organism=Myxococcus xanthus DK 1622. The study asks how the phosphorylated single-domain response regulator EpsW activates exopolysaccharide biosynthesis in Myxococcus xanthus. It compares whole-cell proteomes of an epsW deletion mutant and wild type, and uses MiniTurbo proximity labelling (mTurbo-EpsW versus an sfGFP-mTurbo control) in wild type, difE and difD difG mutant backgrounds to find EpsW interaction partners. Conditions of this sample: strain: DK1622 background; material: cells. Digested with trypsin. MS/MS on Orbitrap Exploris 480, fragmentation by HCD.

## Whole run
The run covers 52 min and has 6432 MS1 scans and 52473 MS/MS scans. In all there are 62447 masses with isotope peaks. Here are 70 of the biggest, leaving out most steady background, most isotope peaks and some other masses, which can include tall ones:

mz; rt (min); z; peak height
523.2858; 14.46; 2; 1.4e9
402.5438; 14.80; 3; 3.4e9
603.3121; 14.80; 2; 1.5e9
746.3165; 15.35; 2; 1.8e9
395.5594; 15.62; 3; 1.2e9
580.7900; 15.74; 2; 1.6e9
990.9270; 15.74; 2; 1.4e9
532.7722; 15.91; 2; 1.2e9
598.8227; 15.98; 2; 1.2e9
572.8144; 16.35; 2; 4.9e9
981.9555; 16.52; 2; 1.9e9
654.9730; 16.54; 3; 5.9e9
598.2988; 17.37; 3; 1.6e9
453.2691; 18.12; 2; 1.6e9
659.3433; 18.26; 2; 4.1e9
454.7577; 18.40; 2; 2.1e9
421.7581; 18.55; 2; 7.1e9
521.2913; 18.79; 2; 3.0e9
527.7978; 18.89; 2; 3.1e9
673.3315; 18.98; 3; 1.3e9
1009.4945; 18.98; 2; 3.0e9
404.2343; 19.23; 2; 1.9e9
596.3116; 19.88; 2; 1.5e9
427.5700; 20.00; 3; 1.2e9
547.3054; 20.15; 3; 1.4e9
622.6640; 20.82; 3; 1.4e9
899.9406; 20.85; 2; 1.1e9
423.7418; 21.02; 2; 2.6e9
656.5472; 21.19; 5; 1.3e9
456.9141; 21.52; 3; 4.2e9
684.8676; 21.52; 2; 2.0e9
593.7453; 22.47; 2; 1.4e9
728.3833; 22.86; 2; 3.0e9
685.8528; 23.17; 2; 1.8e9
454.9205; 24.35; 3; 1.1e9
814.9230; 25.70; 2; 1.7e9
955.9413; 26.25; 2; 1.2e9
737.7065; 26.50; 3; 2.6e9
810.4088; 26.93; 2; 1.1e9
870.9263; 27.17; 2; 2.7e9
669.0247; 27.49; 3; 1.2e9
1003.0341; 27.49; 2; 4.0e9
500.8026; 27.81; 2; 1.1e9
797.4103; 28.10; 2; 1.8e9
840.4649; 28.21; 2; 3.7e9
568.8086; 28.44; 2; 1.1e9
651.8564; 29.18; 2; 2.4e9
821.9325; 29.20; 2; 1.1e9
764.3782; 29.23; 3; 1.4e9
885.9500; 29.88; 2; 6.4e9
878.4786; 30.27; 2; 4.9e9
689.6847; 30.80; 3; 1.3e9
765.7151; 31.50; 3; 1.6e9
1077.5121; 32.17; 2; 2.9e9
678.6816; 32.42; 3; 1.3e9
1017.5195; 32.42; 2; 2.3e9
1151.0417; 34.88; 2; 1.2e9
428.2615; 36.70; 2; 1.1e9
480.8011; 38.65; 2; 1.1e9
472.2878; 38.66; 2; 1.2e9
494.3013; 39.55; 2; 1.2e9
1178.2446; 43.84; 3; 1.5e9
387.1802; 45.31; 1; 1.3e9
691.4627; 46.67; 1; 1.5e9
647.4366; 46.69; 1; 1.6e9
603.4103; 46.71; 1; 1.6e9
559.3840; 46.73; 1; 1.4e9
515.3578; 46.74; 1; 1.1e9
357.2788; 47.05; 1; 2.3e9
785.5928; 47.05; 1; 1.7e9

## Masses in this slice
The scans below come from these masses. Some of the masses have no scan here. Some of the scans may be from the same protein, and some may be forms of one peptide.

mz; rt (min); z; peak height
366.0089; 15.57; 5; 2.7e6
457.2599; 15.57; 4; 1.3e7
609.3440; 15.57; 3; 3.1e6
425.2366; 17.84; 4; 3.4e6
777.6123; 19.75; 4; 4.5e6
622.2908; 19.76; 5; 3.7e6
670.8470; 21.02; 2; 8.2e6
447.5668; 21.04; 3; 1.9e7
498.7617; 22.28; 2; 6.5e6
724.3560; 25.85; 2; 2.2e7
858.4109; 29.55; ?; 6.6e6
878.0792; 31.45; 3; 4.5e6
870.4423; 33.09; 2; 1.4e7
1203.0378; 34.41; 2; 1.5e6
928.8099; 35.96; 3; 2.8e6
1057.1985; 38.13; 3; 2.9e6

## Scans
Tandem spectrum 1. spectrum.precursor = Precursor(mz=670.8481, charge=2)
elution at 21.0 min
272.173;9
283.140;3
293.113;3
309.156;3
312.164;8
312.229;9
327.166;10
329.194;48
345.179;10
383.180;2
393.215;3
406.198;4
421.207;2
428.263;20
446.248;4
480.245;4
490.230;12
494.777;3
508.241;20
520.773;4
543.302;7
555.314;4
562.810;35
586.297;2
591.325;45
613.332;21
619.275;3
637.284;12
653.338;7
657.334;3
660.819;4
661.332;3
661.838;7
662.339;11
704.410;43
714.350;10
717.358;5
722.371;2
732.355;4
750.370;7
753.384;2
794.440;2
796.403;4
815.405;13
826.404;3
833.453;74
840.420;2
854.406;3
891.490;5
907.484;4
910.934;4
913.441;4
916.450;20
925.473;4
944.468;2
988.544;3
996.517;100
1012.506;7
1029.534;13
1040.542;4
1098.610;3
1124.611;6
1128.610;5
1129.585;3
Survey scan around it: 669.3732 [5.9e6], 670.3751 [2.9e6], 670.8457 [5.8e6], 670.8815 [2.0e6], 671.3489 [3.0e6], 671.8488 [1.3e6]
ID: DTKYELYVPGR
Confidence: 0.99
Peak labels: y3 (329.194) | y4 (428.263) | y5 (591.325) | y6 (704.410) | y7 (833.453) | y8 (996.517) | y9 (1124.611) | y9²⁺ (562.810) | y10²⁺ (613.332) | b3 (345.179) | b4 (508.241) | b5 (637.284) | b6 (750.370) | b8 (1012.506) | y3-NH3 (312.164) | b3-H2O (327.166) | b4-H2O (490.230) | b5-H2O (619.275) | b6-H2O (732.355) | a4 (480.245) | a6 (722.371) | prec-H2O²⁺ (661.838) | prec-NH3²⁺ (662.339) | YE internal (293.113) | TKY internal (393.215) | YEL internal (406.198) | KYE internal (421.207)

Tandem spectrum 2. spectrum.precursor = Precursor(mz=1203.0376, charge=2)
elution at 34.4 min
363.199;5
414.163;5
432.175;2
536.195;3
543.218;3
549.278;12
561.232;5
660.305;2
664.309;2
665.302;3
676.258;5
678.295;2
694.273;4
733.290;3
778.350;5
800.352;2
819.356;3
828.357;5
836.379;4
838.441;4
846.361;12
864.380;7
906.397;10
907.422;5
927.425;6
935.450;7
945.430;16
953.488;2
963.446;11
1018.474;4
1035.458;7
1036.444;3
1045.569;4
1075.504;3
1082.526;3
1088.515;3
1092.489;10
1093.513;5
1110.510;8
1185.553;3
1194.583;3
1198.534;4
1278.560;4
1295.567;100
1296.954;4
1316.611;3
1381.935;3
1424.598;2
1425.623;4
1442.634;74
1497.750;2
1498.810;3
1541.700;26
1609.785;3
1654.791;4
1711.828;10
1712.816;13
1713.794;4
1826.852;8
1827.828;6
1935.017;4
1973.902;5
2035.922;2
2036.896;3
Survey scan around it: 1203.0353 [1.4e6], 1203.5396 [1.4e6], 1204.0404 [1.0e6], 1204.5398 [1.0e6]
ID: GTGSEFDGLVFPYEQNDWSTR
Confidence: 0.99
Peak labels: y3 (363.199) | y4 (549.278) | y5 (664.309) | y6 (778.350) | y7 (906.397) | y8 (1035.458) | y9 (1198.534) | y10 (1295.567) | y11 (1442.634) | y12 (1541.700) | y13 (1654.791) | y14 (1711.828) | y15 (1826.852) | y16 (1973.902) | b5 (432.175) | b7 (694.273) | b9 (864.380) | b10 (963.446) | b11 (1110.510) | y10-NH3 (1278.560) | y11-NH3 (1425.623) | b5-H2O (414.163) | b6-H2O (561.232) | b7-H2O (676.258) | b8-H2O (733.290) | b9-H2O (846.361) | b10-H2O (945.430) | b11-H2O (1092.489) | a9 (836.379) | a10 (935.450)

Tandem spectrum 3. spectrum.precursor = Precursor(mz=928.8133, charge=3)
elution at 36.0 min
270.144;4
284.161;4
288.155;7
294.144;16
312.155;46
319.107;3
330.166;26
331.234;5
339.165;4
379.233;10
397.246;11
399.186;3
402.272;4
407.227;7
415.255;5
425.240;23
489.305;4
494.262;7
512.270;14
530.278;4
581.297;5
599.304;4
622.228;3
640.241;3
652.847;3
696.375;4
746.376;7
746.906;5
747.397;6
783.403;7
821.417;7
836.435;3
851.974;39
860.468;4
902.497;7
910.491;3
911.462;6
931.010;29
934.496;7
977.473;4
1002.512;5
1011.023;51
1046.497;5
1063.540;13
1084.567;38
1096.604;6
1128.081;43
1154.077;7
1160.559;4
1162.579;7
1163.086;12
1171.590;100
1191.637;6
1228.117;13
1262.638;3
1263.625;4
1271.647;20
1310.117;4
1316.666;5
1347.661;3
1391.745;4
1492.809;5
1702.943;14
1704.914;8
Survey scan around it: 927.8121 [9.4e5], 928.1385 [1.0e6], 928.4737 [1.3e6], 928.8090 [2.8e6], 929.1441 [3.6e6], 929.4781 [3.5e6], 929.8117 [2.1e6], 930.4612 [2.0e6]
ID: ELSISSFC[Carbamidomethyl]GTPLTSLKELC[Carbamidomethyl]TASAIAK
Confidence: 0.99
Peak labels: y3 (331.234) | y4 (402.272) | y5 (489.305) | y8 (821.417) | y9 (934.496) | y10 (1063.540) | y11 (1191.637) | y13 (1391.745) | y13²⁺ (696.375) | y14 (1492.809) | y14²⁺ (746.906) | y16 (1702.943) | y16²⁺ (851.974) | y17²⁺ (902.497) | y18²⁺ (931.010) | y19²⁺ (1011.023) | y20²⁺ (1084.567) | y21²⁺ (1128.081) | y22²⁺ (1171.590) | y23²⁺ (1228.117) | y24²⁺ (1271.647) | b3 (330.166) | b5 (530.278) | y19-NH3²⁺ (1002.512) | y22-H2O²⁺ (1162.579) | y22-NH3²⁺ (1163.086) | y24-H2O²⁺ (1262.638) | b3-H2O (312.155) | b4-H2O (425.240) | b5-H2O (512.270) | b6-H2O (599.304) | b7-H2O (746.376) | SIS-H2O internal (270.144) | SIS internal (288.155) | C[Carbamidomethyl]GT internal (319.107) | LTSL internal (415.255)

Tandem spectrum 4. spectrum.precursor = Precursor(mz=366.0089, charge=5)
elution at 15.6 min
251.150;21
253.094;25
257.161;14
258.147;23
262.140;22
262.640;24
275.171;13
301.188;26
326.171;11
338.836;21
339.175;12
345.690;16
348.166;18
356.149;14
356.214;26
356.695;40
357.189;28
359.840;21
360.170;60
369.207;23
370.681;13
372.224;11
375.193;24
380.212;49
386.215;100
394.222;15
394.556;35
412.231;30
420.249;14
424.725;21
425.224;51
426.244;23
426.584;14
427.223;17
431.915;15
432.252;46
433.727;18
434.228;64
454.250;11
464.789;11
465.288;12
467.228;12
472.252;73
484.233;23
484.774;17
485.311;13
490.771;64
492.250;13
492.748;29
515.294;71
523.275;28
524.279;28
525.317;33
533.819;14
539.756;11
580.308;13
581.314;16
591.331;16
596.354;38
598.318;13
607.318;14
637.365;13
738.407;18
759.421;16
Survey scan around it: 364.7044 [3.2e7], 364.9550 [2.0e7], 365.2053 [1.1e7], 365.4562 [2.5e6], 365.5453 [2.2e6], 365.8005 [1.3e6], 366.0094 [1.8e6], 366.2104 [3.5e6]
ID: KTAALKPEEVYALHQK
Confidence: 0.99
Peak labels: y2 (275.171) | y3 (412.231) | y4 (525.317) | y5 (596.354) | y6 (759.421) | y6²⁺ (380.212) | y10²⁺ (607.318) | b3 (301.188) | b4 (372.224) | b5 (485.311) | b8²⁺ (420.249) | b9²⁺ (484.774) | y2-H2O (257.161) | y2-NH3 (258.147) | y3-H2O (394.222) | y10-H2O²⁺ (598.318)

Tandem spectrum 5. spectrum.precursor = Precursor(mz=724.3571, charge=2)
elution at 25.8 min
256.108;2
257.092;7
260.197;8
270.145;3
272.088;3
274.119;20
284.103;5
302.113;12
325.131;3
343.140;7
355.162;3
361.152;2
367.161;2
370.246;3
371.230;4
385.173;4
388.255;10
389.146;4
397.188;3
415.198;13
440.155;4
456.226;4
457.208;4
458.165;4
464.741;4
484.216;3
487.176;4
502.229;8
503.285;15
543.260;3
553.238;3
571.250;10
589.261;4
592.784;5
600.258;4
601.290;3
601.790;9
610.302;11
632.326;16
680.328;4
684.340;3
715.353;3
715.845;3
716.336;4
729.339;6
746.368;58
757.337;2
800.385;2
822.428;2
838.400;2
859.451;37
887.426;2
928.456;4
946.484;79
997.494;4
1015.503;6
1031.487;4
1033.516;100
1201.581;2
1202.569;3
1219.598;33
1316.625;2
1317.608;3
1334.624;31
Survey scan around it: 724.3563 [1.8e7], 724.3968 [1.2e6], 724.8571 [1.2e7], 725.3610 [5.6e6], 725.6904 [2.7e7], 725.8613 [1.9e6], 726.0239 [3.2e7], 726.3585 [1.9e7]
ID: IDWSSINEDQLK
Confidence: 0.99
Peak labels: y2 (260.197) | y3 (388.255) | y4 (503.285) | y5 (632.326) | y6 (746.368) | y7 (859.451) | y8 (946.484) | y9 (1033.516) | y10 (1219.598) | y10²⁺ (610.302) | y11 (1334.624) | b3 (415.198) | b4 (502.229) | b5 (589.261) | y3-H2O (370.246) | y3-NH3 (371.230) | y6-NH3 (729.339) | y8-H2O²⁺ (464.741) | y9-H2O (1015.503) | y10-H2O (1201.581) | y10-NH3 (1202.569) | y10-H2O²⁺ (601.290) | y10-NH3²⁺ (601.790) | y11-NH3 (1317.608) | b3-H2O (397.188) | b4-H2O (484.216) | b5-H2O (571.250) | b6-H2O (684.340) | prec-H2O²⁺ (715.353) | prec-NH3²⁺ (715.845) | WS-H2O internal (256.108) | WS internal (274.119) | DW internal (302.113) | WSS-H2O internal (343.140) | WSS internal (361.152) | DWS internal (389.146) | NEDQ internal (487.176)

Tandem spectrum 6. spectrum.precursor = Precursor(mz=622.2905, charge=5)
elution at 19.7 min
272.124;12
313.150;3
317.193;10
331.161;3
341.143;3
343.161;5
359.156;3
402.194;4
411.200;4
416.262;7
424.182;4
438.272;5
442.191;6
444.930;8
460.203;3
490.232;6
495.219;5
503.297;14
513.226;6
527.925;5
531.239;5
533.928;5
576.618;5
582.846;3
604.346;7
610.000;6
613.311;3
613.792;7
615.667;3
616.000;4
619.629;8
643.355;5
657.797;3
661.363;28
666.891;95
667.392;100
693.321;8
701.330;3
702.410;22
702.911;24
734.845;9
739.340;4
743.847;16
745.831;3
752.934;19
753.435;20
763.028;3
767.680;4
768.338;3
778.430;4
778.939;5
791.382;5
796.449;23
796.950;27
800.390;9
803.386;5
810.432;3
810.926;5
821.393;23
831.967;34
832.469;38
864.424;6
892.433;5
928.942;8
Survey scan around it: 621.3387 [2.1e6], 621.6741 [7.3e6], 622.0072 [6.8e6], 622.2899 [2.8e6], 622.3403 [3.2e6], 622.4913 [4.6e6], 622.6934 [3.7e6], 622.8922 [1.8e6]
ID: KGEESGHNKEFAATLQEMNNAC[Carbamidomethyl]GTSVAAR
Confidence: 0.99
Peak labels: y3 (317.193) | y4 (416.262) | y5 (503.297) | y6 (604.346) | y7 (661.363) | y8 (821.393) | y8²⁺ (411.200) | y9 (892.433) | b5 (531.239) | b12²⁺ (657.797) | b13²⁺ (693.321) | b14²⁺ (743.847) | b15²⁺ (800.390) | b15³⁺ (533.928) | b16²⁺ (864.424) | b16³⁺ (576.618) | b17²⁺ (928.942) | b17³⁺ (619.629) | b19³⁺ (701.330) | b20³⁺ (739.340) | b21³⁺ (763.028) | y7-H2O (643.355) | y8-H2O (803.386) | y8-H2O²⁺ (402.194) | y10-NH3²⁺ (495.219) | y14-H2O²⁺ (745.831) | b5-H2O (513.226) | b14-H2O²⁺ (734.845) | b15-H2O²⁺ (791.382)

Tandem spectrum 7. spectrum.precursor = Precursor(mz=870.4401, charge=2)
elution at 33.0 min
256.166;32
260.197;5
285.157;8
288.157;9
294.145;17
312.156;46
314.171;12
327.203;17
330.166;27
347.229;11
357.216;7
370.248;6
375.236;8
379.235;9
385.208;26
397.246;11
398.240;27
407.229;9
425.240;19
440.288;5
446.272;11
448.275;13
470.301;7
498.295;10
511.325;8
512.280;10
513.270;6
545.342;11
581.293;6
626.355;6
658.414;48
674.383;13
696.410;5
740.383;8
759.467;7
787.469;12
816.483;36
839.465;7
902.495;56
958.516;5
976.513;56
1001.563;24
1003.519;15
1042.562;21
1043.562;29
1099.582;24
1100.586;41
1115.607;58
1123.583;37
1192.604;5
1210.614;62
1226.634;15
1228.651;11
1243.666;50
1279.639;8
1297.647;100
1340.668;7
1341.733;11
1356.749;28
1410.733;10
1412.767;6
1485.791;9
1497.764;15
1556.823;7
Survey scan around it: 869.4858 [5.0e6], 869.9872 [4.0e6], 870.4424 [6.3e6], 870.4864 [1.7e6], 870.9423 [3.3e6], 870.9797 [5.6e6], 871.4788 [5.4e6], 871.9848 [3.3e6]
ID: ELSISSFC[Carbamidomethyl]GTPLTSLK
Confidence: 0.90
Peak labels: y2 (260.197) | y3 (347.229) | y4 (448.275) | y6 (658.414) | y7 (759.467) | y8 (816.483) | y9 (976.513) | y10 (1123.583) | y11 (1210.614) | y12 (1297.647) | y13 (1410.733) | y14 (1497.764) | b3 (330.166) | y11-H2O (1192.604) | y12-H2O (1279.639) | y14-H2O²⁺ (740.383) | b3-H2O (312.156) | b4-H2O (425.240) | SIS internal (288.157)
Probably co-isolated: ALAELQNVDLEVASLR (2+, m/z 870.98): b3 (256.166) | y3 (375.236) | b4 (385.208) | y4 (446.272) | b5 (498.295) | y5 (545.342) | b6 (626.355) | y6 (674.383) | y7 (787.469) | b8 (839.465) | y8 (902.495) | y9 (1001.563) | y10 (1115.607) | y11 (1243.666) | y12 (1356.749) | y13 (1485.791) | y14 (1556.823)

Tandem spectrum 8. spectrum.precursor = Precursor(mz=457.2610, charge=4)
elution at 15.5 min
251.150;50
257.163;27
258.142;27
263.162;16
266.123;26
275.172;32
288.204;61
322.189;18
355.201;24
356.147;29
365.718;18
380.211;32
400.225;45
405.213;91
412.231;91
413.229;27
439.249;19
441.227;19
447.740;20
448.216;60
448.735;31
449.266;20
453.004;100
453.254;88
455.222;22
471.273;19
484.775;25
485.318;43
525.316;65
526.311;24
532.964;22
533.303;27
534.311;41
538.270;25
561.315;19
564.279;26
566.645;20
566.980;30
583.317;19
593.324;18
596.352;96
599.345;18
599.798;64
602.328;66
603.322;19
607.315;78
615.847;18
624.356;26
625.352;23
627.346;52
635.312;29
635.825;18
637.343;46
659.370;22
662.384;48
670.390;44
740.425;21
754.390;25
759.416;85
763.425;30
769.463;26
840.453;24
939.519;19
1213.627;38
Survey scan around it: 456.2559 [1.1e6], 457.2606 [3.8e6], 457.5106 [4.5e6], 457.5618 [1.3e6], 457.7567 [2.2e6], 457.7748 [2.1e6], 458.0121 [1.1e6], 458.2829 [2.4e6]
Same neutral mass as scan 4, at another charge and at about the same time. Recurring here: that scan's b9²⁺, y2, y3, y4, y5, y6, y6²⁺ and y10²⁺.
ID: KTAALKPEEVYALHQK
Confidence: 0.99
Peak labels: y2 (275.172) | y3 (412.231) | y4 (525.316) | y4²⁺ (263.162) | y5 (596.352) | y6 (759.416) | y6²⁺ (380.211) | y10 (1213.627) | y10²⁺ (607.315) | y10³⁺ (405.213) | y13²⁺ (763.425) | y14³⁺ (532.964) | y15³⁺ (566.645) | b9²⁺ (484.775) | b10²⁺ (534.311) | b11²⁺ (615.847) | b15²⁺ (840.453) | y2-H2O (257.163) | y2-NH3 (258.142) | b4-NH3 (355.201) | prec-NH3⁴⁺ (453.004) | LH internal (251.150) | HQ internal (266.123) | ALH internal (322.189) | PEE internal (356.147) | prec-NH3⁴⁺ iso1 (453.254) | y14³⁺ iso1 (533.303) | y15³⁺ iso1 (566.980)

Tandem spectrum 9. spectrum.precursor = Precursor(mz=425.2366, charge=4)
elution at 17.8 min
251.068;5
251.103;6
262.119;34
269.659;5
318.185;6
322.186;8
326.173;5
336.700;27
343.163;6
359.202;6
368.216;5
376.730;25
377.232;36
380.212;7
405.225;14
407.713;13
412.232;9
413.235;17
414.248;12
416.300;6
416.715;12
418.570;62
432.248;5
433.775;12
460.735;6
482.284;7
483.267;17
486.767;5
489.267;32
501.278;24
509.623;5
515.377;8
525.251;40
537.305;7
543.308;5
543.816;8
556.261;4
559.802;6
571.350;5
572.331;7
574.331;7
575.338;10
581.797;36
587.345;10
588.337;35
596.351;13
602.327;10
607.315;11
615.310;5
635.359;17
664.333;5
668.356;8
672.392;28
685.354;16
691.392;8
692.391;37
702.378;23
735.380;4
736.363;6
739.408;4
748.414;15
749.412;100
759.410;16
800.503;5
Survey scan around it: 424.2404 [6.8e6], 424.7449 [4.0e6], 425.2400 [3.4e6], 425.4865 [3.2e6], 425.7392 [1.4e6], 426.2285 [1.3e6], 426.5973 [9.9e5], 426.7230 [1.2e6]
Compared with scan 4, the neutral mass is about 128.09 Da lighter. The peaks in common include that scan's y3, y5, y6, y6²⁺ and y10²⁺.
ID: TAALKPEEVYALHQK
Confidence: 0.90
Peak labels: y3 (412.232) | y5 (596.351) | y6 (759.410) | y6²⁺ (380.212) | y10²⁺ (607.315)

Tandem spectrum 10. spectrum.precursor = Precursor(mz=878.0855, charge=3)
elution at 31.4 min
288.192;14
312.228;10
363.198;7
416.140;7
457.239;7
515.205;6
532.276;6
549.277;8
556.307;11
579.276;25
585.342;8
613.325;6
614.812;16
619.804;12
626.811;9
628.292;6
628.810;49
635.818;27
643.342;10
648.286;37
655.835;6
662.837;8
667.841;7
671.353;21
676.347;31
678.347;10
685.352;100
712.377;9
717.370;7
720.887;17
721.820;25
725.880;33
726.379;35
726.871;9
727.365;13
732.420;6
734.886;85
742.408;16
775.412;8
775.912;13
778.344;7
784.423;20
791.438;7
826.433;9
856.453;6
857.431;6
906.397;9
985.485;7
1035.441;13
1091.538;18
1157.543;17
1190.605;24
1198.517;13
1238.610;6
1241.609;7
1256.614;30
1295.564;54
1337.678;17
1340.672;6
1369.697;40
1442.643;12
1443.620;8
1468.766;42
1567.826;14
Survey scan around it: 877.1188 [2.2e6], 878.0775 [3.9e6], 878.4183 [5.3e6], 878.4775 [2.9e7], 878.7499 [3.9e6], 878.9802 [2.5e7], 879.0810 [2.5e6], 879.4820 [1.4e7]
Compared with scan 2, the neutral mass is about 227.17 Da heavier. The peaks in common include that scan's y3, y4, y6, y7, y8, y9, y10 and y11. Shifted by that mass: that scan's b9 to 1091.538 (b11 here), b10 to 1190.605 (b12 here), b11 to 1337.678 (b13 here).
ID: VKGTGSEFDGLVFPYEQNDWSTR
Confidence: 0.90
Peak labels: y3 (363.198) | y4 (549.277) | y6 (778.344) | y7 (906.397) | y8 (1035.441) | y9 (1198.517) | y10 (1295.564) | y10²⁺ (648.286) | y11 (1442.643) | y11²⁺ (721.820) | b11 (1091.538) | b12 (1190.605) | b13 (1337.678)
Probably co-isolated: VKEAQSVNEGDVLVVLG (2+, m/z 878.48): y3 (288.192) | b5 (556.307) | b6 (643.342) | b7 (742.408) | b8 (856.453) | b11 (1157.543) | b12 (1256.614) | b13 (1369.697) | b14 (1468.766) | b15 (1567.826)

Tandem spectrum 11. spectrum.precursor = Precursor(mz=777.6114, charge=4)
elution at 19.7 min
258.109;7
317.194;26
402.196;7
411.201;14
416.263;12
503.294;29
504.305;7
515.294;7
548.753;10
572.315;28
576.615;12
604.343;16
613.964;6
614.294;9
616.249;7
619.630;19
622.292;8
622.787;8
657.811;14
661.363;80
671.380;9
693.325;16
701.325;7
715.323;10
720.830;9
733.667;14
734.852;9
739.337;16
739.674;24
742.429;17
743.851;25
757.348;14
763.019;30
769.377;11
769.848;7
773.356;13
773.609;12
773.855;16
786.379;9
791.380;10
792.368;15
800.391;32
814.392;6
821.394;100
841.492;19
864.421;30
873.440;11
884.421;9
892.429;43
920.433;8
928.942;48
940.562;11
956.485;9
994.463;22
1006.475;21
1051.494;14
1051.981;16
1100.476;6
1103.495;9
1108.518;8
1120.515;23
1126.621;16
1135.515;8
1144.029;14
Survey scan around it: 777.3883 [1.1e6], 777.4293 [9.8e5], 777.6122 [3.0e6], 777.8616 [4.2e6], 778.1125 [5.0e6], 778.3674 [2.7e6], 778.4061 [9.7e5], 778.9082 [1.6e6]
The same neutral mass as scan 6, at another charge and at about the same time. Recurring here: that scan's y3, y4, y5, y6, y7, y8, y8²⁺ and y9.
ID: KGEESGHNKEFAATLQEMNNAC[Carbamidomethyl]GTSVAAR
Confidence: 0.99
Peak labels: y3 (317.194) | y4 (416.263) | y5 (503.294) | y6 (604.343) | y7 (661.363) | y8 (821.394) | y8²⁺ (411.201) | y9 (892.429) | y10 (1006.475) | y11 (1120.515) | b10²⁺ (548.753) | b11²⁺ (622.292) | b12²⁺ (657.811) | b13²⁺ (693.325) | b14²⁺ (743.851) | b15²⁺ (800.391) | b16²⁺ (864.421) | b16³⁺ (576.615) | b17²⁺ (928.942) | b17³⁺ (619.630) | b18²⁺ (994.463) | b19²⁺ (1051.494) | b19³⁺ (701.325) | b20³⁺ (739.337) | b21²⁺ (1144.029) | b21³⁺ (763.019) | y8-H2O²⁺ (402.196) | y11-NH3 (1103.495) | b14-H2O²⁺ (734.852) | b15-H2O²⁺ (791.380) | b17-NH3²⁺ (920.433) | b21-NH3²⁺ (1135.515) | prec-NH3⁴⁺ (773.356) | QE internal (258.109) | b20³⁺ iso1 (739.674) | prec-NH3⁴⁺ iso1 (773.609) | prec-NH3⁴⁺ iso2 (773.855)

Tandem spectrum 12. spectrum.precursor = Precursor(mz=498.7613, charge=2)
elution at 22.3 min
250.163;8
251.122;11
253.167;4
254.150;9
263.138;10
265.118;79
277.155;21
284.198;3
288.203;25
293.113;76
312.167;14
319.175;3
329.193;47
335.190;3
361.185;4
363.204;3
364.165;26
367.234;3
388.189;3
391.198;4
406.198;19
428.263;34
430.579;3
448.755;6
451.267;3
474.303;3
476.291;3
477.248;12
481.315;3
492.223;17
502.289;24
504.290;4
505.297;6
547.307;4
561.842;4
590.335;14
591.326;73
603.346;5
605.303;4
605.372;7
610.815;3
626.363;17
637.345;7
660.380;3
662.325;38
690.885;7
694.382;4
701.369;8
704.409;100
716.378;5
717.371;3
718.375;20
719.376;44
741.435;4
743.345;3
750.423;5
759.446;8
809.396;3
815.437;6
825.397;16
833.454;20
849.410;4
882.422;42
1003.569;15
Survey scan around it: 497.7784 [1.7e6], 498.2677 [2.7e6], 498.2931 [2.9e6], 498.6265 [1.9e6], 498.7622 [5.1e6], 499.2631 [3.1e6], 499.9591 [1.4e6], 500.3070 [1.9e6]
Relative to scan 1, this peptide measures about 344.17 Da lighter. The peaks in common include scan 1's y3, y4, y5, y6 and y7. Moved by the same mass: that scan's b5 to 293.113 (b2 here), b6 to 406.198 (b3 here).
ID: YELYVPGR
Confidence: 0.99
Peak labels: y3 (329.193) | y4 (428.263) | y5 (591.326) | y6 (704.409) | y7 (833.454) | b2 (293.113) | b3 (406.198) | y3-NH3 (312.167) | y7-H2O (815.437) | b3-H2O (388.189) | a2 (265.118) | VPG internal (254.150) | YV internal (263.138) | LY internal (277.155)
Probably co-isolated: LGYGIMDAR (2+, m/z 498.25): y3 (361.185) | b4 (391.198) | y4 (492.223) | y6 (662.325) | y7 (825.397)

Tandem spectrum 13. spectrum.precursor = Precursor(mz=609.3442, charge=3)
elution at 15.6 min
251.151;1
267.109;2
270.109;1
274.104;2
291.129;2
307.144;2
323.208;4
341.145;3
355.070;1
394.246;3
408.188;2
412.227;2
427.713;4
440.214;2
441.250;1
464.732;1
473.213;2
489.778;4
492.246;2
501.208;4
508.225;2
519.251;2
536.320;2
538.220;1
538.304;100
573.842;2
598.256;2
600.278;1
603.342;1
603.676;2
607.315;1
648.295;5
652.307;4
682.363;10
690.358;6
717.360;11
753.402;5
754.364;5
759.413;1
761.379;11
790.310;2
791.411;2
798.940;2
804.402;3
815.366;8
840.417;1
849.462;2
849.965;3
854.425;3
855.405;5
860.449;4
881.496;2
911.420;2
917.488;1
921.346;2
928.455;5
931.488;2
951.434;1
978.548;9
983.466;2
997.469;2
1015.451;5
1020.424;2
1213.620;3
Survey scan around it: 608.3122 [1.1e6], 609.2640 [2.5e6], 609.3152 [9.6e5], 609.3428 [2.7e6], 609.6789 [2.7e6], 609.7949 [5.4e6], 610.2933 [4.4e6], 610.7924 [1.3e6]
Same neutral mass as scan 4, in a different charge state and at about the same time. Shared peaks include scan 4's y3, y6 and y10²⁺.
ID: KTAALKPEEVYALHQK
Confidence: 0.90
Peak labels: y3 (412.227) | y6 (759.413) | y10 (1213.620) | y10²⁺ (607.315) | y14²⁺ (798.940) | y15²⁺ (849.462) | prec-H2O³⁺ (603.342) | prec-H2O³⁺ iso1 (603.676) | y15²⁺ iso1 (849.965)

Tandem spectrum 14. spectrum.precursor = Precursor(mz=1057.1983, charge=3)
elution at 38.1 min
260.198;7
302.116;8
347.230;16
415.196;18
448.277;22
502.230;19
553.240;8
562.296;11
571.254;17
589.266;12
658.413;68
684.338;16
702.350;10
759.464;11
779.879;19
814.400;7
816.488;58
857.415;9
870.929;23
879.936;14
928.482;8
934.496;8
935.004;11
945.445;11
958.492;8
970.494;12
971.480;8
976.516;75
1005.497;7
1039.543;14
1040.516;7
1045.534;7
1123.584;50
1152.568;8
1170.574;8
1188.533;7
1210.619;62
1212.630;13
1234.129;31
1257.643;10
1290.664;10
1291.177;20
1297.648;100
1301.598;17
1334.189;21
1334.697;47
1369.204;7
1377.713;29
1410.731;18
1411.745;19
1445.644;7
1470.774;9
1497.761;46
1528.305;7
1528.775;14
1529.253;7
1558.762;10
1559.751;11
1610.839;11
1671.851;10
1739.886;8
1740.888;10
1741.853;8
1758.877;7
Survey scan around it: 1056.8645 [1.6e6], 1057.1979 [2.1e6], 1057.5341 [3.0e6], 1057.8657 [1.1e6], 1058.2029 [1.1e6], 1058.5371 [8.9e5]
ID: IDWSSINEDQLKELSISSFC[Carbamidomethyl]GTPLTSLK as its M+1 isotope
Confidence: 0.99
Peak labels: y2 (260.198) | y3 (347.230) | y4 (448.277) | y6 (658.413) | y7 (759.464) | y8 (816.488) | y9 (976.516) | y10 (1123.584) | y10²⁺ (562.296) | y11 (1210.619) | y12 (1297.648) | y13 (1410.731) | y14 (1497.761) | y15 (1610.839) | y16 (1739.886) | y17²⁺ (934.496) | y22²⁺ (1234.129) | y23²⁺ (1290.664) | y24²⁺ (1334.189) | y25²⁺ (1377.713) | b3 (415.196) | b4 (502.230) | b5 (589.266) | b6 (702.350) | b8 (945.445) | b10 (1188.533) | b11 (1301.598) | b13 (1558.762) | b13²⁺ (779.879) | b14 (1671.851) | b15 (1758.877) | b15²⁺ (879.936) | y9-H2O (958.492) | y25-NH3²⁺ (1369.204) | b5-H2O (571.254) | b6-H2O (684.338) | b15-NH3 (1741.853) | b15-H2O²⁺ (870.929) | b17-NH3²⁺ (971.480) | DW internal (302.116) | y17²⁺ iso1 (935.004) | y24²⁺ iso1 (1334.697) | y13 iso1 (1411.745) | y16 iso1 (1740.888)

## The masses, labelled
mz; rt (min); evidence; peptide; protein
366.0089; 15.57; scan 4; KTAALKPEEVYALHQK; Uncharacterized protein (Q1CZ58)
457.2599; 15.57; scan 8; KTAALKPEEVYALHQK; Uncharacterized protein (Q1CZ58)
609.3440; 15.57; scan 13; KTAALKPEEVYALHQK; Uncharacterized protein (Q1CZ58)
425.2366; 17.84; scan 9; TAALKPEEVYALHQK; Uncharacterized protein (Q1CZ58)
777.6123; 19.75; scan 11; KGEESGHNKEFAATLQEMNNAC[Carbamidomethyl]GTSVAAR; Uncharacterized protein (Q1CZ58)
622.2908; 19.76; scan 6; KGEESGHNKEFAATLQEMNNAC[Carbamidomethyl]GTSVAAR; Uncharacterized protein (Q1CZ58)
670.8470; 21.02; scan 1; DTKYELYVPGR; Uncharacterized protein (Q1CZ58)
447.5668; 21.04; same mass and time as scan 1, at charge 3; DTKYELYVPGR; Uncharacterized protein (Q1CZ58)
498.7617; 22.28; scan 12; YELYVPGR; Uncharacterized protein (Q1CZ58)
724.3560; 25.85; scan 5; IDWSSINEDQLK; Uncharacterized protein (Q1CZ58)
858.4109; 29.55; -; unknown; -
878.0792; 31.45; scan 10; VKGTGSEFDGLVFPYEQNDWSTR; Uncharacterized protein (Q1CZ58)
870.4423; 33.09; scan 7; ELSISSFC[Carbamidomethyl]GTPLTSLK; Uncharacterized protein (Q1CZ58)
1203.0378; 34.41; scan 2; GTGSEFDGLVFPYEQNDWSTR; Uncharacterized protein (Q1CZ58)
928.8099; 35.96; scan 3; ELSISSFC[Carbamidomethyl]GTPLTSLKELC[Carbamidomethyl]TASAIAK; Uncharacterized protein (Q1CZ58)
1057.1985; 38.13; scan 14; IDWSSINEDQLKELSISSFC[Carbamidomethyl]GTPLTSLK as its M+1 isotope; Uncharacterized protein (Q1CZ58)

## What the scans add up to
- Scans 1, 2, 3, 4, 5, 6, 7, 8, 9, 10, 11, 12, 13 and 14: 11 peptides of Uncharacterized protein (MXAN_6184, Q1CZ58). These scans cover residues 102-124, 147-157, 169-184 and 200-266 of its 316 residues.